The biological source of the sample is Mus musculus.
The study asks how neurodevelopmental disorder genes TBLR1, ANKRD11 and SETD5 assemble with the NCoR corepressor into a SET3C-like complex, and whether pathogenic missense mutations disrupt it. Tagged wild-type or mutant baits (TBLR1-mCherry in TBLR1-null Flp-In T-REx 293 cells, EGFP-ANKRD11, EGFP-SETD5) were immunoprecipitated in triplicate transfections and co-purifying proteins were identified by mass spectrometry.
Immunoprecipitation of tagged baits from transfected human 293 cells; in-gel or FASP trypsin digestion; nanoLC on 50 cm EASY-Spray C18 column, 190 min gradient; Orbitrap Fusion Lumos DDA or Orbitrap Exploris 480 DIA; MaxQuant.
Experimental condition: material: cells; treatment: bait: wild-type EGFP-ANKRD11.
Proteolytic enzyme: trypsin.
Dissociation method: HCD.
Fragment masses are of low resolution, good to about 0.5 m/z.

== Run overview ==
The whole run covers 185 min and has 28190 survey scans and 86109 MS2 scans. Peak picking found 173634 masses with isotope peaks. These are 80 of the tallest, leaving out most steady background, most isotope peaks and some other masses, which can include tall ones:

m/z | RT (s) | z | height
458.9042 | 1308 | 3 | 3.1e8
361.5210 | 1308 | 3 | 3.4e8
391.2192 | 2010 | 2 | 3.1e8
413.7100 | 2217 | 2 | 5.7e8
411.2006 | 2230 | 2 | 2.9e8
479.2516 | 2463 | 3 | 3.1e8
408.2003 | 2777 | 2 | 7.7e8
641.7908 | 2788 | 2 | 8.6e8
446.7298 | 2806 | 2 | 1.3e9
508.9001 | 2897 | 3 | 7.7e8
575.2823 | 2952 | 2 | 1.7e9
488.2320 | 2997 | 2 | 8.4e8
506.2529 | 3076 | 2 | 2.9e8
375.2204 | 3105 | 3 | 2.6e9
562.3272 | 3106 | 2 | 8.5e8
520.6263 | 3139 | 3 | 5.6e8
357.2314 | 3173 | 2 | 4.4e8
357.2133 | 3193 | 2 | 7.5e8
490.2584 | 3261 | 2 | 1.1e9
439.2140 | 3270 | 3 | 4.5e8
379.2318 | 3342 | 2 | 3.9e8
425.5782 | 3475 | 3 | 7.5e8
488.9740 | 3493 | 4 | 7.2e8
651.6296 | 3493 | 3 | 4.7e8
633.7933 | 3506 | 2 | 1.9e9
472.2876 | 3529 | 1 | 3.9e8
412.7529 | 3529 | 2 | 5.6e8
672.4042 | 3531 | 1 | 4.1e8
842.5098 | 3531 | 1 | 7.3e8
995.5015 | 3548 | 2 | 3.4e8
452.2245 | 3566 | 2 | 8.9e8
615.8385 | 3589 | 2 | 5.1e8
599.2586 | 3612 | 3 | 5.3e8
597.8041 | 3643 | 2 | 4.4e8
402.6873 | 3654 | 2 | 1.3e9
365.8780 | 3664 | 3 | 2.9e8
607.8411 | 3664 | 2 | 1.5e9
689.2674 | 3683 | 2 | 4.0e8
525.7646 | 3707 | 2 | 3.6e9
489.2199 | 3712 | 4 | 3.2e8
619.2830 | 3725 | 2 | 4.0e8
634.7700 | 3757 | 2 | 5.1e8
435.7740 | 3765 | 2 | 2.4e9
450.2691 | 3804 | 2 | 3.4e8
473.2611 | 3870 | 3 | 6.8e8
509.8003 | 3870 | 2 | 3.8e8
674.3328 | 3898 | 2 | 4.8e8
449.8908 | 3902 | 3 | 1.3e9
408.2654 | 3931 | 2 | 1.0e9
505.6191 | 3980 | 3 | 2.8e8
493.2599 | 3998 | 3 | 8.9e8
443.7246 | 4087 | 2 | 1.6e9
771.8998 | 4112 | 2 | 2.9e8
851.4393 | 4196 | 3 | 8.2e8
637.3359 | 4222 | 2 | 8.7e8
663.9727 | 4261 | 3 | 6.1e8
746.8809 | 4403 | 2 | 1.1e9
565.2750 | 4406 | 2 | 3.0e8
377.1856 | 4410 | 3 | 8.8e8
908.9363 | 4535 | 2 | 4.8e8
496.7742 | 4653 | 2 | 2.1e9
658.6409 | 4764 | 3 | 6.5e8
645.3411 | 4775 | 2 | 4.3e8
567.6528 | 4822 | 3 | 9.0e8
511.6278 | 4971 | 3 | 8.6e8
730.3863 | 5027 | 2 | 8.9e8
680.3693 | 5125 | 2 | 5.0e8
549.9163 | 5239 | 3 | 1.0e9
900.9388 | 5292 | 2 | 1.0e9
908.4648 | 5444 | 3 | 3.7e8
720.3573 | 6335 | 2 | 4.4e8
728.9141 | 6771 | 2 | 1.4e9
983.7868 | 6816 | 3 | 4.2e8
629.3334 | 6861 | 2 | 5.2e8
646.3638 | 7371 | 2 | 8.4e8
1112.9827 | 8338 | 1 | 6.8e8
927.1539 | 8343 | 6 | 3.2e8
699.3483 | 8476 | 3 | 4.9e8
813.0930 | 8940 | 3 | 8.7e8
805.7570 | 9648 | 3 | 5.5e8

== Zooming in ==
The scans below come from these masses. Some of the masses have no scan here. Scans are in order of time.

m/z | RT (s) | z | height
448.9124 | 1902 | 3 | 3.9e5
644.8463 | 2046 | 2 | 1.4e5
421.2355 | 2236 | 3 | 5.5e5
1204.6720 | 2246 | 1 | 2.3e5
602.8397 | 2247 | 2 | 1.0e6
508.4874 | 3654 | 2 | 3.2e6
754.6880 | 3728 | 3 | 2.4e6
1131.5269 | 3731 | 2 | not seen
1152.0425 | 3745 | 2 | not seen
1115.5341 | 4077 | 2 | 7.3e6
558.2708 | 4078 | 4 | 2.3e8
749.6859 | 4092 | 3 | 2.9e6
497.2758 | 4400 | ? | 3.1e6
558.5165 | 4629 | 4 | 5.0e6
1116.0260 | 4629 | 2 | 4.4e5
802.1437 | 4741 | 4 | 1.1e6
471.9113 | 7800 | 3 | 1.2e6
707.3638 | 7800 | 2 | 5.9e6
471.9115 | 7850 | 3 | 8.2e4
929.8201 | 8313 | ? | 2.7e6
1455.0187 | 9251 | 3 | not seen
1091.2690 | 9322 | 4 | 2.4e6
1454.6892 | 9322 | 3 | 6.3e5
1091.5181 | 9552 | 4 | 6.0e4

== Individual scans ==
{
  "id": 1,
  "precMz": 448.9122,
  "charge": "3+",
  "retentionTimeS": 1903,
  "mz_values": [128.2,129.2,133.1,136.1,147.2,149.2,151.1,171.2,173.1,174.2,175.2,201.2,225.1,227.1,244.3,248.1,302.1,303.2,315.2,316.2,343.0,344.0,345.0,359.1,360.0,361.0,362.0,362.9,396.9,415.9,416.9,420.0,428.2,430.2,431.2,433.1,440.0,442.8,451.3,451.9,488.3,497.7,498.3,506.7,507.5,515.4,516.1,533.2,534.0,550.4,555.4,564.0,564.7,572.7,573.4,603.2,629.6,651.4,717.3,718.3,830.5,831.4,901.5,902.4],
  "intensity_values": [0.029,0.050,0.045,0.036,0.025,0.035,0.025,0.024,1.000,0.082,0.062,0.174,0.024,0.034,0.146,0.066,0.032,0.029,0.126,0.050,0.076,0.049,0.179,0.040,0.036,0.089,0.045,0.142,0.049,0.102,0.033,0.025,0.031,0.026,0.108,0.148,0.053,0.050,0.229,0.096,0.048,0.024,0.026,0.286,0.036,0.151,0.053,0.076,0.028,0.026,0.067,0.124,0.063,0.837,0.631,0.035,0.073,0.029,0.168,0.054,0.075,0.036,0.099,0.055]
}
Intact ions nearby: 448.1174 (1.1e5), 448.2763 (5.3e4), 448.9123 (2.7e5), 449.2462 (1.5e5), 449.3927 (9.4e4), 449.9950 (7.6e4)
Best hit: SLDQAINDK[+57.0215]KR
Match confidence: 50%
Lower-ranked matches: SLDQAINDKK[+57.0215]R, probability 20%
These differ only in where the modification sits.
Explained peaks (top candidate): {"a2+": 173.1, "b2+": 201.2, "b7-H2O++": 362.9, "y6++": 415.9, "y7++": 451.3, "y3+": 488.3, "y8-NH3++ or y8-H2O++": 506.7, "y8++ or b5+": 515.4, "y9-H2O++": 564.0, "y9++": 572.7, "y4+": 603.2, "y5+": 717.3, "y5+ isotope": 718.3, "y6+": 830.5, "y6+ isotope": 831.4, "y7+": 901.5, "y7+ isotope": 902.4}

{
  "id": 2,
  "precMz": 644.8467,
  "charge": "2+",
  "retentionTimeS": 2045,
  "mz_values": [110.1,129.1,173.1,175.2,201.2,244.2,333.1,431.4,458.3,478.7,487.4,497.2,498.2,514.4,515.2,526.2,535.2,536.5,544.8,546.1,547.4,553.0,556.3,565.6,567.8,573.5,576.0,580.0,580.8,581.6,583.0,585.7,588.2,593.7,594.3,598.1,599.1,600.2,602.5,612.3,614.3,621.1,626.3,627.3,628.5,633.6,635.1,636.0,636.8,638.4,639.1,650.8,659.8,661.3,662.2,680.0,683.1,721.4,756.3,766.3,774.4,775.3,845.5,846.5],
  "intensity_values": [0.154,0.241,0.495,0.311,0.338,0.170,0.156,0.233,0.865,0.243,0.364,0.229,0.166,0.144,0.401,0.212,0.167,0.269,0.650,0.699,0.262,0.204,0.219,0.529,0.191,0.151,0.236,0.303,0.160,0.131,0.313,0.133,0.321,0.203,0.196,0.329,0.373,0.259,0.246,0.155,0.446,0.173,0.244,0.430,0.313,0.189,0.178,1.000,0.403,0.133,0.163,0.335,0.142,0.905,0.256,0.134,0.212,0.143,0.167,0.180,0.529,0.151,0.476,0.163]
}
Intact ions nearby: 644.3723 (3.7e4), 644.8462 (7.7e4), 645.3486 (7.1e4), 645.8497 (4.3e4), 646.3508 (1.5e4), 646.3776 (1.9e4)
Best hit: SLDQAIN[+0.9840]DKKR
Match confidence: 95%
Explained peaks: {"a2+": 173.1, "y1+": 175.2, "b2+": 201.2, "y3+": 431.4, "y8++": 487.4, "b5-H2O+": 497.2, "b5+": 515.2, "y9++": 544.8, "p-H2O++": 636.0, "y5+": 661.3, "y5+ isotope": 662.2, "y6+": 774.4, "y6+ isotope": 775.3, "y7+": 845.5, "y7+ isotope": 846.5}

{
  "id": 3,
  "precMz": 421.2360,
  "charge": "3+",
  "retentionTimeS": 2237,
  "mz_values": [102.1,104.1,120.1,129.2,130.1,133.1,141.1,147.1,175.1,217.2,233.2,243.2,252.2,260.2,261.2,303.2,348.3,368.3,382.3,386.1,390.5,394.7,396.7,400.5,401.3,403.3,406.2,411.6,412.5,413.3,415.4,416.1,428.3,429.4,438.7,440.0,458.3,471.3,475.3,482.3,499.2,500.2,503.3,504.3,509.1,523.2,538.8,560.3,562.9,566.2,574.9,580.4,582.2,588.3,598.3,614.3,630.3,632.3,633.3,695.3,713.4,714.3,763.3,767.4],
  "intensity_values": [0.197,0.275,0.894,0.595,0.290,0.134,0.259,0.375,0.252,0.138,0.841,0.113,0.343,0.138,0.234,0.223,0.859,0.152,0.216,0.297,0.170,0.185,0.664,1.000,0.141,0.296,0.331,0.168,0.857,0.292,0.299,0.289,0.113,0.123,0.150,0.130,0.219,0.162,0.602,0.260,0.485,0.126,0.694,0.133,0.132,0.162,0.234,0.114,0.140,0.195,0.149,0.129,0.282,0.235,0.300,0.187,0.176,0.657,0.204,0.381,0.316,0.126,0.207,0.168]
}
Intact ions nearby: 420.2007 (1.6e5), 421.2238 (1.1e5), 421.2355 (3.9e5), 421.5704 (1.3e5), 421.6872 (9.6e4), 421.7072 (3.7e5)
Best hit: K[+57.0215]AEIMESIKR
Match confidence: 60%
Lower-ranked matches: [+57.0215]-KAEIMESIKR, probability 15%; KAE[+57.0215]IMESIKR, probability 10%
These differ only in where the modification sits.
Explained peaks (top candidate): {"imm M": 104.1, "b2++": 129.2, "y1+": 175.1, "y4++": 252.2, "y2+": 303.2, "y6++": 382.3, "b3+": 386.1, "y3+": 416.1, "y7++": 438.7, "b4+": 499.2, "b4+ isotope": 500.2, "y4+": 503.3, "y4+ isotope": 504.3, "y9++": 538.8, "b5+": 630.3, "y5+": 632.3, "y5+ isotope": 633.3, "y6+": 763.3}

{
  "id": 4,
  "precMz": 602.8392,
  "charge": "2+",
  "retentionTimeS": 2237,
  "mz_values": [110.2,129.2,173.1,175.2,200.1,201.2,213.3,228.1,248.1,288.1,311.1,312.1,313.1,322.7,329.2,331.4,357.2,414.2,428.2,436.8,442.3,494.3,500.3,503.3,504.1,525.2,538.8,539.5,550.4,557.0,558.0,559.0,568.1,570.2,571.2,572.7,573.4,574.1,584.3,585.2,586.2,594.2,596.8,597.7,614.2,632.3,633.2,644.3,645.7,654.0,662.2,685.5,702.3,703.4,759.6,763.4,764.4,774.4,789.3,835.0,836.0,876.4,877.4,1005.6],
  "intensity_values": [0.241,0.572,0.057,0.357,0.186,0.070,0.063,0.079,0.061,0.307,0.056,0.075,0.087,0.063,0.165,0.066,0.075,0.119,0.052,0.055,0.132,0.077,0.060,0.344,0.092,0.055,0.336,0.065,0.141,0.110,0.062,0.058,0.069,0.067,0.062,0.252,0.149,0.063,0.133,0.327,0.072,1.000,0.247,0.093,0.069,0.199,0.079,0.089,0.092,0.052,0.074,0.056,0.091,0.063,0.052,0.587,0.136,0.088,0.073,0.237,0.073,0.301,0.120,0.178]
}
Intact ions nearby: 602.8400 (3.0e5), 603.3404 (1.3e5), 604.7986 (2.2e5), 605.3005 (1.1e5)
Best hit: KAEIMESIKR
Match confidence: 99%
Explained peaks: {"y1+": 175.2, "b2+": 200.1, "b3-H2O+": 311.1, "b3-NH3+": 312.1, "b3+": 329.2, "a4+": 414.2, "b4+": 442.3, "y4+": 503.3, "y9++": 538.8, "b5+": 573.4, "p-H2O++": 594.2, "y5-H2O+": 614.2, "y5+": 632.3, "y5+ isotope": 633.2, "b6+": 702.3, "y6+": 763.4, "y6+ isotope": 764.4, "b7+": 789.3, "y7+": 876.4, "y7+ isotope": 877.4, "y8+": 1005.6}

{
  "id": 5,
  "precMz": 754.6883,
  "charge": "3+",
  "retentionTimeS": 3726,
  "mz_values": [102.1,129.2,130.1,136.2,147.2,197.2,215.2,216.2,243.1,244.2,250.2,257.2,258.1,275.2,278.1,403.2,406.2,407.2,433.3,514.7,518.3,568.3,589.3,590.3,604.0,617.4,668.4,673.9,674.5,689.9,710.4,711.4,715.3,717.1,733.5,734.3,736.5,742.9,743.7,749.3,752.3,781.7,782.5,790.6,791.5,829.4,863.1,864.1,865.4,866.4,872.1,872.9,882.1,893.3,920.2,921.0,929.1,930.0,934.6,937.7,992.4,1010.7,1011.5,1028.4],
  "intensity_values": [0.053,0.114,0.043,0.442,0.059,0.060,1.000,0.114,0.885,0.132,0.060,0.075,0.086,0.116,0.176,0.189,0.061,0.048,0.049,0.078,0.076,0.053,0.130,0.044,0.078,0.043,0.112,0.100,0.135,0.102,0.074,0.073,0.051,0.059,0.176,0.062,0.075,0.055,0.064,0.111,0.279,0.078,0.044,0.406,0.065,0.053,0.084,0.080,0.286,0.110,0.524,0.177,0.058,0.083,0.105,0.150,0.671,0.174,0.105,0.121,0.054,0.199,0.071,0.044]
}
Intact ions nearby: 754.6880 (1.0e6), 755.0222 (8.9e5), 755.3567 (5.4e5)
Best hit: LEYNYNSHNVYIM[+31.9898]ADKQK
Match confidence: 90%
Explained peaks: {"imm Y": 136.2, "y1+": 147.2, "a2+": 215.2, "b2+": 243.1, "y2-H2O+": 257.2, "y2-NH3+": 258.1, "y2+": 275.2, "y3+": 403.2, "b3+": 406.2, "y7++": 433.3, "y4+": 518.3, "b9++": 568.3, "y5+": 589.3, "y5+ isotope": 590.3, "y11++": 689.9, "y12++": 733.5, "y6+": 752.3, "y13++": 790.6, "y7+": 865.4, "y14++": 872.1, "y15++": 929.1, "y16++": 1010.7, "y8+": 1028.4}

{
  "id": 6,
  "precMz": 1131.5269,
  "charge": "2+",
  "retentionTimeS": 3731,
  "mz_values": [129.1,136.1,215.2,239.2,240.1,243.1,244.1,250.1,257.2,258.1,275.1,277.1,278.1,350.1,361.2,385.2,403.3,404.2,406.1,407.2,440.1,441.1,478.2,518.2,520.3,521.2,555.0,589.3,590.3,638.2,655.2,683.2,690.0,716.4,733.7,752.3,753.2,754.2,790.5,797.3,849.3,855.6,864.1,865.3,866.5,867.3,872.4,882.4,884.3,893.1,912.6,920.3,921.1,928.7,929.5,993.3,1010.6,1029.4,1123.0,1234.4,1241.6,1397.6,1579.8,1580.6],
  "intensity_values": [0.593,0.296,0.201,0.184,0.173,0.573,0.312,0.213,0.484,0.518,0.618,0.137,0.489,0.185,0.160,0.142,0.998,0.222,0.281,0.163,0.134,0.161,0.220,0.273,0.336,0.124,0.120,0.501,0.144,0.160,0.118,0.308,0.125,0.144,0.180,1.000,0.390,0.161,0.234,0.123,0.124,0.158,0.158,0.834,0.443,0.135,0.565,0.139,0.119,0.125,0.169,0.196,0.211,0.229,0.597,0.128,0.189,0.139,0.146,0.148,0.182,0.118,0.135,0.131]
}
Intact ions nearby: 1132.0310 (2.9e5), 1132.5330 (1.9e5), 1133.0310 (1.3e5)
The same neutral mass as scan 5, at another charge and at about the same time. Recurring here: that scan's y4+, y5+, y6+, y7+, y11++, y13++, y14++ and y16++.
Best hit: LEYNYNSHNVYIM[+31.9898]ADKQK
Match confidence: 90%
Explained peaks: {"y1-H2O+": 129.1, "imm Y": 136.1, "a2+": 215.2, "b2+": 243.1, "y2-H2O+": 257.2, "y2-NH3+": 258.1, "y2+": 275.1, "y3-H2O+": 385.2, "y3+": 403.3, "y3+ isotope": 404.2, "b3+": 406.1, "y4+": 518.2, "b4+": 520.3, "b4+ isotope": 521.2, "y5+": 589.3, "y5+ isotope": 590.3, "a5+": 655.2, "b5+": 683.2, "y11++": 690.0, "y6+": 752.3, "y6+ isotope": 753.2, "y13++": 790.5, "b6+": 797.3, "y7+": 865.3, "y7+ isotope": 866.5, "y14++": 872.4, "b7+": 884.3, "y16++": 1010.6, "b10+": 1234.4, "y10+": 1241.6, "b11+": 1397.6, "y13+": 1579.8, "y13+ isotope": 1580.6}

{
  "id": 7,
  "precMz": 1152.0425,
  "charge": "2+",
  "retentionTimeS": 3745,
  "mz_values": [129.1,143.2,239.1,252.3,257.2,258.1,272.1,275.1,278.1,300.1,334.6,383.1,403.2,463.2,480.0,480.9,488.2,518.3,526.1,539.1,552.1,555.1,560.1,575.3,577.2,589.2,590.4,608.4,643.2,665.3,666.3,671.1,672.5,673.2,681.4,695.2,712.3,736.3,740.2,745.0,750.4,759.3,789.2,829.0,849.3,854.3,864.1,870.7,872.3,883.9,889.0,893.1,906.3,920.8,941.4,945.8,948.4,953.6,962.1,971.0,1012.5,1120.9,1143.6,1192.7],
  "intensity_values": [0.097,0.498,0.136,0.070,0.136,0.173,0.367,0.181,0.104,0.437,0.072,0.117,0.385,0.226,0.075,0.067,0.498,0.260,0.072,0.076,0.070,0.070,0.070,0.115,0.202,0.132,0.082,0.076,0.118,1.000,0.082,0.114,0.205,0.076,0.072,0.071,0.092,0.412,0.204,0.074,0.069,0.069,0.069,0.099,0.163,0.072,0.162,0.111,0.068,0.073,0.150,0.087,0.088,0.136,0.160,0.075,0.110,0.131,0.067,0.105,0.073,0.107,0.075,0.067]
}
Relative to scan 5, this peptide measures about 41.03 Da heavier. Shared peaks include scan 5's y2+, y3+, y4+ and y5+.
Best hit: [+57.0215]-LEYNYNSHNVYIM[+15.9949]ADKQK
Match confidence: 65%
Lower-ranked matches: LE[+57.0215]YNYNSHNVYIM[+15.9949]ADKQK, probability 5%
These differ only in where the modification sits.
Explained peaks (top candidate): {"y1-H2O+": 129.1, "a1+": 143.2, "y2-NH3+": 258.1, "a2+": 272.1, "y2+": 275.1, "b2+": 300.1, "y3+": 403.2, "b3+": 463.2, "y4+": 518.3, "b4-NH3+": 560.1, "b4+": 577.2, "y5+": 589.2, "a5+": 712.3, "y6+": 736.3, "b5+": 740.2, "y7+": 849.3, "b6+": 854.3, "y14++": 864.1, "y15++": 920.8, "b7+": 941.4, "y8+": 1012.5}

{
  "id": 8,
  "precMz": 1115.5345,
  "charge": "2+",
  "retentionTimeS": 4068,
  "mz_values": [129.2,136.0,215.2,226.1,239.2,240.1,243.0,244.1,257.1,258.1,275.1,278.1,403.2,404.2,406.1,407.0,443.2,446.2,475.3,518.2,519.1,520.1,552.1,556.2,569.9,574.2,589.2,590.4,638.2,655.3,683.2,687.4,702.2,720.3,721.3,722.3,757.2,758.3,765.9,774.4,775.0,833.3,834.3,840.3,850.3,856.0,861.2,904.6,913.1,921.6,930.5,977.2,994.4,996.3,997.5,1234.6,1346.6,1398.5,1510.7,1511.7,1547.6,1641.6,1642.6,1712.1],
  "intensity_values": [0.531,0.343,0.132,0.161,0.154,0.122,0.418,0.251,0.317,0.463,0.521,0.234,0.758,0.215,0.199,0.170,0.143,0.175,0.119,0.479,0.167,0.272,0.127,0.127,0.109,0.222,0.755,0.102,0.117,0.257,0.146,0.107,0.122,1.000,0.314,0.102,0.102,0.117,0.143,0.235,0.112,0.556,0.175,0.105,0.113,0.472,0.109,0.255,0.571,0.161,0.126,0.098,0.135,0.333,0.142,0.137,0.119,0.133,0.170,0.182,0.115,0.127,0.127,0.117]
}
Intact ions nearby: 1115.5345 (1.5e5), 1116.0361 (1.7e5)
Against scan 6, this peptide measures about 31.98 Da lighter. Recurring here: that scan's b3+, b4+, b5+, b10+, y2+, y3+, y4+ and y5+. Shifted by that mass, divided by the ion's charge: that scan's y6+ to 720.3, y7+ to 833.3, y13+ to 1547.6, y13++ to 774.4, y14++ to 856.0.
Best hit: LEYNYNSHNVYIMADKQK
Match confidence: 99%
Explained peaks: {"imm Y": 136.0, "b2+": 243.0, "y2-H2O+": 257.1, "y2-NH3+": 258.1, "y2+": 275.1, "y3+": 403.2, "y3+ isotope": 404.2, "b3+": 406.1, "y4+": 518.2, "y4+ isotope": 519.1, "b4+": 520.1, "y5+": 589.2, "y5+ isotope": 590.4, "a5+": 655.3, "b5+": 683.2, "y6-H2O+": 702.2, "y6+": 720.3, "y6+ isotope": 721.3, "y13++": 774.4, "y7+": 833.3, "y7+ isotope": 834.3, "y14++": 856.0, "y15++": 913.1, "y16++": 994.4, "y8+": 996.3, "y8+ isotope": 997.5, "b10+": 1234.6, "y11+": 1346.6, "b12+": 1510.7, "b12+ isotope": 1511.7, "y13+": 1547.6, "b13+": 1641.6, "b13+ isotope": 1642.6}

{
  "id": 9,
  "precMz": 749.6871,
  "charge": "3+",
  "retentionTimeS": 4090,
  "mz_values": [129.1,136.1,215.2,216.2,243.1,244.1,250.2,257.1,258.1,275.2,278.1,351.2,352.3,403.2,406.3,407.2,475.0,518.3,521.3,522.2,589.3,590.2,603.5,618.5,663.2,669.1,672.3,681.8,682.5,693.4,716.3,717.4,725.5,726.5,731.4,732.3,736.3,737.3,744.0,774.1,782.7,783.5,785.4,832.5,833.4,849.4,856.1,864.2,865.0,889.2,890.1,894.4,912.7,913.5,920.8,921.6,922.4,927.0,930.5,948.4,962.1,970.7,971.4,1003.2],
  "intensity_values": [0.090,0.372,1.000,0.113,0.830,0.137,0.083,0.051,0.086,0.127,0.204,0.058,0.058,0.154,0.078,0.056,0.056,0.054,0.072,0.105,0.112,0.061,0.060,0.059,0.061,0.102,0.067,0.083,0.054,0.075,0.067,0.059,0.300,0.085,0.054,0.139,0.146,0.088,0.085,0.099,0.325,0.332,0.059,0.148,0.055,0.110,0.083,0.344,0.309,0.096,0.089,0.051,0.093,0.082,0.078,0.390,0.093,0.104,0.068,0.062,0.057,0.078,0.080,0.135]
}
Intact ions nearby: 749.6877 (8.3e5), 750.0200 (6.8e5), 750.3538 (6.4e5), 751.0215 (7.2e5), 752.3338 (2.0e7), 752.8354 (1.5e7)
Relative to scan 8, this peptide measures about 16.99 Da heavier. Shared peaks include scan 8's b2+, b3+, y2+, y3+, y4+ and y5+. Shifted by that mass, divided by the ion's charge: that scan's y13++ to 782.7, y14++ to 864.2, y15++ to 921.6, y16++ to 1003.2.
Best hit: LEYN[+0.9840]YNSHNVYIM[+15.9949]ADKQK
Match confidence: 50%
Lower-ranked matches: LEYNYN[+0.9840]SHNVYIM[+15.9949]ADKQK, probability 35%; LEYNYNSHN[+0.9840]VYIM[+15.9949]ADKQK, probability 10%
These differ only in where the modification sits.
Explained peaks (top candidate): {"imm Y": 136.1, "a2+": 215.2, "b2+": 243.1, "y2-H2O+": 257.1, "y2-NH3+": 258.1, "y2+": 275.2, "y3+": 403.2, "b3+": 406.3, "y4+": 518.3, "b4+": 521.3, "y13+++": 522.2, "y5+": 589.3, "b10++": 618.5, "y16+++": 669.1, "y11++": 681.8, "y12-H2O++": 716.3, "y12++": 725.5, "y6+": 736.3, "y6+ isotope": 737.3, "y13++": 782.7, "y7+": 849.4, "y14++": 864.2, "y15++": 921.6, "y16++": 1003.2}

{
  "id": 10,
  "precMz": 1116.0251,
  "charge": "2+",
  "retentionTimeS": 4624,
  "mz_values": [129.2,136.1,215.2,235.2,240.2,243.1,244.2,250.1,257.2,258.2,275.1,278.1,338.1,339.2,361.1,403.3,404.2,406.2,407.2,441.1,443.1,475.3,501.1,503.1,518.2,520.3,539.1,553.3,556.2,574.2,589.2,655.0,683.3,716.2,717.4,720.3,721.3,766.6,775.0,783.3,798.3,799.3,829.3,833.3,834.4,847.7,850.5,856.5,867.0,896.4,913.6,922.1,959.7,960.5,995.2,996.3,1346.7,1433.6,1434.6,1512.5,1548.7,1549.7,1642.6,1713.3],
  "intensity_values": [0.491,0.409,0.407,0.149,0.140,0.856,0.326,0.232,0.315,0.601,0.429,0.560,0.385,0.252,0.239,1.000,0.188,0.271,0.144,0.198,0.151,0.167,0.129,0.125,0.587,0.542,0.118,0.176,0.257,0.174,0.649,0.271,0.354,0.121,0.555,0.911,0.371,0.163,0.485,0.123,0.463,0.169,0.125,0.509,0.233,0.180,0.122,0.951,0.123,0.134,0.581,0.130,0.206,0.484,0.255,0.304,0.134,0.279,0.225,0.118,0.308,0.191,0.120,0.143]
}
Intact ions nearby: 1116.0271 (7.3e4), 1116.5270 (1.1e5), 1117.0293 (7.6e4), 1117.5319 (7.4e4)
Against scan 8, the neutral mass is about 0.98 Da heavier. The peaks in common include that scan's y3+, y4+, y5+, y6+, y7+, y8+, y11+ and y15++.
Best hit: LEYNYN[+0.9840]SHNVYIMADKQK
Match confidence: 95%
Explained peaks: {"imm Y": 136.1, "a2+": 215.2, "b2+": 243.1, "y2-H2O+": 257.2, "y2+": 275.1, "y3+": 403.3, "y3+ isotope": 404.2, "b3+": 406.2, "b4-NH3+": 503.1, "y4+": 518.2, "b4+": 520.3, "y5+": 589.2, "b5+": 683.3, "y12++": 717.4, "y6+": 720.3, "y6+ isotope": 721.3, "y13++": 775.0, "b6+": 798.3, "b6+ isotope": 799.3, "y7+": 833.3, "y7+ isotope": 834.4, "y14++": 856.5, "y15++": 913.6, "y16++": 995.2, "y8+": 996.3, "y11+": 1346.7, "y12+": 1433.6, "y12+ isotope": 1434.6, "y13+": 1548.7, "y13+ isotope": 1549.7, "b13+": 1642.6}

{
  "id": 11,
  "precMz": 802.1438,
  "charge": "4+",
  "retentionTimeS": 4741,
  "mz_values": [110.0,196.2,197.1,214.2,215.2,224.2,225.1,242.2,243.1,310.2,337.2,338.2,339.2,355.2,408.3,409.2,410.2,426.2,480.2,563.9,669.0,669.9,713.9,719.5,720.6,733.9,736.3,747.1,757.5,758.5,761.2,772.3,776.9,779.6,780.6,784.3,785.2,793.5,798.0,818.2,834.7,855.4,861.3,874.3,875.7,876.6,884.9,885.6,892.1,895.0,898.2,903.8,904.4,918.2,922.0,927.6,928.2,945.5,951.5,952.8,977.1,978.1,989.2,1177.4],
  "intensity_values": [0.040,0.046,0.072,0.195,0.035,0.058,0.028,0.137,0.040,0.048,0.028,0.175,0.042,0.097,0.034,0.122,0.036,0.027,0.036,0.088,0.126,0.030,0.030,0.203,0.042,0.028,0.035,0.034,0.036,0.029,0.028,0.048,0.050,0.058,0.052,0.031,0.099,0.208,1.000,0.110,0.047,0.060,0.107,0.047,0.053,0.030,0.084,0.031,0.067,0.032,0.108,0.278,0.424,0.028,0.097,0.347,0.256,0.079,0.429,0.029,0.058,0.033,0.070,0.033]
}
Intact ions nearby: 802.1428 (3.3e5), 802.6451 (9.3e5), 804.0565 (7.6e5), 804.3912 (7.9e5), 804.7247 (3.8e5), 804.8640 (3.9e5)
Best hit: QLLAAGAEVNTK[+57.0215]GLDDDTPLHDAANNGHYK
Match confidence: 65%
Explained peaks: {"imm H": 110.0, "a2+": 214.2, "b2+": 242.2, "y2+": 310.2, "b3-H2O+": 337.2, "b3-NH3+": 338.2, "b3+": 355.2, "b4-H2O+": 408.3, "b4-NH3+": 409.2, "b4-NH3+ isotope": 410.2, "b4+": 426.2, "b5-NH3+": 480.2, "y10++": 563.9, "y12++": 669.0, "y13++": 719.5, "b8-H2O+": 736.3, "y14++": 776.9, "y21+++ or y7-H2O+": 785.2, "p-H2O++++": 798.0, "y22+++ or b16-H2O++": 818.2, "y23+++": 861.3, "y8+": 874.3, "b17++ or y24+++": 884.9, "y16++": 892.1, "y25+++": 903.8, "y26+++": 927.6, "y27+++": 951.5, "y18++": 977.1}

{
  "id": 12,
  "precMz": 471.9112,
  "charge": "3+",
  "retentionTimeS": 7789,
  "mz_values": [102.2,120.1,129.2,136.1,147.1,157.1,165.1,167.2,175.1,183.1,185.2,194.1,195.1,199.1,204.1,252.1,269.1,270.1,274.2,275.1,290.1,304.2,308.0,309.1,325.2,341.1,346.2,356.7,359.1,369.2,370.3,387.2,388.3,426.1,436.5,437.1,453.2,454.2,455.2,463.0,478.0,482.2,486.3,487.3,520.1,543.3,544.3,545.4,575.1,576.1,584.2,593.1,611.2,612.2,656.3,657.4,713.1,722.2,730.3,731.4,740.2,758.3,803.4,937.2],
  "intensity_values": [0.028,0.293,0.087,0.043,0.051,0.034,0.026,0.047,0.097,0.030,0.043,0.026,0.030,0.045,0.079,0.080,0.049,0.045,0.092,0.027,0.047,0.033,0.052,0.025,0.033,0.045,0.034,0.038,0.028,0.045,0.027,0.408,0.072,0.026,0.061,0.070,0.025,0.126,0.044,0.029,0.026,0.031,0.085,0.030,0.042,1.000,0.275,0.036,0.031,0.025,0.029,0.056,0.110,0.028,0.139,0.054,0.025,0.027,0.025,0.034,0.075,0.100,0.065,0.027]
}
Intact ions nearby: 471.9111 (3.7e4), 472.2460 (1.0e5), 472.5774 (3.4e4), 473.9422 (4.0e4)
Best hit: SSFC[+57.0215]EFIGVLVR
Match confidence: 99%
Explained peaks: {"imm F": 120.1, "a2+": 147.1, "y1+": 175.1, "y2+": 274.2, "y3-H2O+": 369.2, "y3+": 387.2, "y3+ isotope": 388.3, "a4+": 454.2, "b4+": 482.2, "y4+": 486.3, "y4+ isotope": 487.3, "y5+": 543.3, "y5+ isotope": 544.3, "b5-H2O+": 593.1, "b5+": 611.2, "b5+ isotope": 612.2, "y6+": 656.3, "y6+ isotope": 657.4, "b6-H2O+": 740.2, "b6+": 758.3, "y7+": 803.4}

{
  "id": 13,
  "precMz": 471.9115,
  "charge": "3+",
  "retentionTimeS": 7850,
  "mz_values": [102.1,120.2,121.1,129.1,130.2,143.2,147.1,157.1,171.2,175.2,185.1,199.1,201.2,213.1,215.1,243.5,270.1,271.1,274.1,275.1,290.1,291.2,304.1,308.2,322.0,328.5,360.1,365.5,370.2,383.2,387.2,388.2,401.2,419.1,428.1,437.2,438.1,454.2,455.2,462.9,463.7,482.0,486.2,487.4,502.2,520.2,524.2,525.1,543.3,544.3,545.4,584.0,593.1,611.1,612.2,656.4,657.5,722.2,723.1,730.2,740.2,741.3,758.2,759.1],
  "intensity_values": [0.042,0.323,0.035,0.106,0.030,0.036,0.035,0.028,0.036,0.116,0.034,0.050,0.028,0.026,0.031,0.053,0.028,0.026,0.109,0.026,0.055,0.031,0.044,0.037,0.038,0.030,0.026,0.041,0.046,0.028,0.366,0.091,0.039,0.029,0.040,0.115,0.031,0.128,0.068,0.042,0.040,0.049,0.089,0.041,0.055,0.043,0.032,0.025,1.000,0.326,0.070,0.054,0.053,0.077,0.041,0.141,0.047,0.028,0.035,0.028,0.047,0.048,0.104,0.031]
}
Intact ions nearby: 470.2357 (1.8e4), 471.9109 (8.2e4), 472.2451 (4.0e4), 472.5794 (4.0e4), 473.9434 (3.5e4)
The same precursor as scan 12. Recurring here: that scan's b5+, b6+, y1+, y2+, y3+, y4+, y5+ and y6+.
Best hit: SSFC[+57.0215]EFIGVLVR
Match confidence: 99%
Explained peaks: {"imm F": 120.2, "a2+": 147.1, "y1+": 175.2, "y2+": 274.1, "b3-H2O+": 304.1, "b3+": 322.0, "y3-NH3+": 370.2, "y3+": 387.2, "y3+ isotope": 388.2, "a4+": 454.2, "b4+": 482.0, "y4+": 486.2, "y5+": 543.3, "y5+ isotope": 544.3, "b5-H2O+": 593.1, "b5+": 611.1, "b5+ isotope": 612.2, "y6+": 656.4, "y6+ isotope": 657.5, "b6+": 758.2, "b6+ isotope": 759.1}

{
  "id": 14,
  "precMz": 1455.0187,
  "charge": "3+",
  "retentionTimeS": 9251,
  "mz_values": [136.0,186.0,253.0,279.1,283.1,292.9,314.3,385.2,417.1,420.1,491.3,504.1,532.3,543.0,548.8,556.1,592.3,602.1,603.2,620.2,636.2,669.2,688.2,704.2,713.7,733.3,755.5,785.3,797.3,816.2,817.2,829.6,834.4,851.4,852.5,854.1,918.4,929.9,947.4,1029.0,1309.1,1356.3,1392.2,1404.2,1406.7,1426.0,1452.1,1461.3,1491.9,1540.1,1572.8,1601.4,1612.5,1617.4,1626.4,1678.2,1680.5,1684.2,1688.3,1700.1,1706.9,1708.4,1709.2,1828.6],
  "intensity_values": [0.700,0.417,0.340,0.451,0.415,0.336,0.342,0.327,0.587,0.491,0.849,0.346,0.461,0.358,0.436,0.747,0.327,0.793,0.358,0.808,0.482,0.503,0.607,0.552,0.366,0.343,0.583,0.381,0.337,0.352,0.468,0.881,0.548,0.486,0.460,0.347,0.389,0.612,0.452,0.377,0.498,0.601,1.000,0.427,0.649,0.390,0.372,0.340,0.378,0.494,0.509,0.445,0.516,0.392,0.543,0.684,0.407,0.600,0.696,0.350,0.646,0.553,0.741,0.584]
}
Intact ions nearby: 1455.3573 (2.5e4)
Best hit: EAAYNAITLPEEFHDFDQPLPDLDDIDVAQQFSLNQSR selected as M+1
Match confidence: 50%
Explained peaks: {"imm Y": 136.0, "y4+": 504.1, "b6+": 620.2, "y6+": 704.2, "b7+": 733.3, "b8+": 834.4, "y7+": 851.4, "b9+": 947.4, "y29++": 1708.4}

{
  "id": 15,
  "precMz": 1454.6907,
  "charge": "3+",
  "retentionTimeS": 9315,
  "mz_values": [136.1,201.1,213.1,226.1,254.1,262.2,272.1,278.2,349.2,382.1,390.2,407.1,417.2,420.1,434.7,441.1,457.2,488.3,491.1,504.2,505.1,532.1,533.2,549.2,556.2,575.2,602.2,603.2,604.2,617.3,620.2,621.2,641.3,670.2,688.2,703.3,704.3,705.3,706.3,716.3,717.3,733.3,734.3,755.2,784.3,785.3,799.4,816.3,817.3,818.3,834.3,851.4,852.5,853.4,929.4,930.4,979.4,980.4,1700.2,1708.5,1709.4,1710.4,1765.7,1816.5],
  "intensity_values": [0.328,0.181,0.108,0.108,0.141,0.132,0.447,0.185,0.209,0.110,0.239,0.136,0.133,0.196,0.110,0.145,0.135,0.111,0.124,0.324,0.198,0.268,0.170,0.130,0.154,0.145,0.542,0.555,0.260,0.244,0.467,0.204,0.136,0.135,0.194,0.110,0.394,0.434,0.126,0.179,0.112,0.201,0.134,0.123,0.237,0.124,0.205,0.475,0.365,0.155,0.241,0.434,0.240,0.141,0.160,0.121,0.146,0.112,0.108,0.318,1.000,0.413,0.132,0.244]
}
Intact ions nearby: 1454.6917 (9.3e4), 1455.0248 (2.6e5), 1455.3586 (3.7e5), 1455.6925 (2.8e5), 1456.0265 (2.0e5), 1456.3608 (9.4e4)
Best hit: EAAYNAITLPEEFHDFDQPLPDLDDIDVAQQFSLNQSR
Match confidence: 90%
Explained peaks: {"imm Y": 136.1, "b2+": 201.1, "b3-H2O+": 254.1, "y2+": 262.2, "b3+": 272.1, "y3+": 390.2, "a4+": 407.1, "b4-H2O+": 417.2, "y4+": 504.2, "b5-NH3+": 532.1, "b5+": 549.2, "b6-H2O+": 602.2, "b6-NH3+": 603.2, "b6-NH3+ isotope": 604.2, "y5+": 617.3, "b6+": 620.2, "b6+ isotope": 621.2, "y6+": 704.3, "a7+": 705.3, "b7-NH3+": 716.3, "b7+": 733.3, "b8-H2O+": 816.3, "b8+": 834.3, "y7+": 851.4, "y7+ isotope": 852.5, "b9-H2O+": 929.4, "y8+": 979.4, "y8+ isotope": 980.4, "y29++": 1708.5}

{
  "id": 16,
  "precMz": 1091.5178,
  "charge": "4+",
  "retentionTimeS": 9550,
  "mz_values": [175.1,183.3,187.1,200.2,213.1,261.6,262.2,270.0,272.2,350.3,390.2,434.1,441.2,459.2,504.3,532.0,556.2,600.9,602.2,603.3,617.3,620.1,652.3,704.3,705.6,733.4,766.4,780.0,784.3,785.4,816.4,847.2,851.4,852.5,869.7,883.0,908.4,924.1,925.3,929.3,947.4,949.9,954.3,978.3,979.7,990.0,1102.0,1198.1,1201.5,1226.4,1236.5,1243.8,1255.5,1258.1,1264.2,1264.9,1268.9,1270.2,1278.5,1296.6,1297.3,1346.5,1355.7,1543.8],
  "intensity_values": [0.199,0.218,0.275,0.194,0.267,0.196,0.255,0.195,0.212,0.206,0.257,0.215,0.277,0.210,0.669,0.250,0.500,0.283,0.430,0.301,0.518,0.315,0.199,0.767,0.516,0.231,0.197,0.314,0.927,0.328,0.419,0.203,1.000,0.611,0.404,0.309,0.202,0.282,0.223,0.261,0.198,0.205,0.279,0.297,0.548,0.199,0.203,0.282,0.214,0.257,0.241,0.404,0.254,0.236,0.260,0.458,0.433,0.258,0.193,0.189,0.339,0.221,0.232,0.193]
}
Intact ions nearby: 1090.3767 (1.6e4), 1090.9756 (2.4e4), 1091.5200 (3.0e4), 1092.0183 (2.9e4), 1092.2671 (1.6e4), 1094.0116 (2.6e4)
Best hit: EAAYNAITLPEEFHDFDQPLPDLDDIDVAQQFSLNQSR selected as M+1
Match confidence: 85%
Explained peaks: {"y1+": 175.1, "y2+": 262.2, "b3+": 272.2, "y3+": 390.2, "y4+": 504.3, "b6-H2O+": 602.2, "y5+": 617.3, "b6+": 620.1, "y6+": 704.3, "b7+": 733.4, "b8-H2O+": 816.4, "y7+": 851.4, "y7+ isotope": 852.5, "b9-H2O+": 929.3, "b9+": 947.4, "y8+": 979.7}

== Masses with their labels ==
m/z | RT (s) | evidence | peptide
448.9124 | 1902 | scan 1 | SLDQAINDK[+57.0215]KR (uncertain)
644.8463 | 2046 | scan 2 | SLDQAIN[+0.9840]DKKR
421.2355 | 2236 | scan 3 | K[+57.0215]AEIMESIKR (site uncertain)
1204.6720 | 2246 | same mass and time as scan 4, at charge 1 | KAEIMESIKR
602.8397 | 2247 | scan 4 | KAEIMESIKR
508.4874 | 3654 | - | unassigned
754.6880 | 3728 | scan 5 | LEYNYNSHNVYIM[+31.9898]ADKQK
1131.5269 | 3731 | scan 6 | LEYNYNSHNVYIM[+31.9898]ADKQK
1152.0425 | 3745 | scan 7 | [+57.0215]-LEYNYNSHNVYIM[+15.9949]ADKQK (uncertain)
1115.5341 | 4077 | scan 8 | LEYNYNSHNVYIMADKQK
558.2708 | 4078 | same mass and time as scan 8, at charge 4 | LEYNYNSHNVYIMADKQK
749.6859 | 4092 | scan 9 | LEYN[+0.9840]YNSHNVYIM[+15.9949]ADKQK (site uncertain)
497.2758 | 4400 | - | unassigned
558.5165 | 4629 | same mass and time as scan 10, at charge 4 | LEYNYN[+0.9840]SHNVYIMADKQK
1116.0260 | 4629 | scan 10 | LEYNYN[+0.9840]SHNVYIMADKQK
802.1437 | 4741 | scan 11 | QLLAAGAEVNTK[+57.0215]GLDDDTPLHDAANNGHYK (uncertain)
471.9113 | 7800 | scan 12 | SSFC[+57.0215]EFIGVLVR
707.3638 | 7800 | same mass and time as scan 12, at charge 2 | SSFC[+57.0215]EFIGVLVR
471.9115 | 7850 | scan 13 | SSFC[+57.0215]EFIGVLVR
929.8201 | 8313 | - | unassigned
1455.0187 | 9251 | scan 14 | EAAYNAITLPEEFHDFDQPLPDLDDIDVAQQFSLNQSR selected as M+1 (uncertain)
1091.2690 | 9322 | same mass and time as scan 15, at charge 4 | EAAYNAITLPEEFHDFDQPLPDLDDIDVAQQFSLNQSR
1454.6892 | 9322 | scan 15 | EAAYNAITLPEEFHDFDQPLPDLDDIDVAQQFSLNQSR
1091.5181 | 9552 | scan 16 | EAAYNAITLPEEFHDFDQPLPDLDDIDVAQQFSLNQSR selected as M+1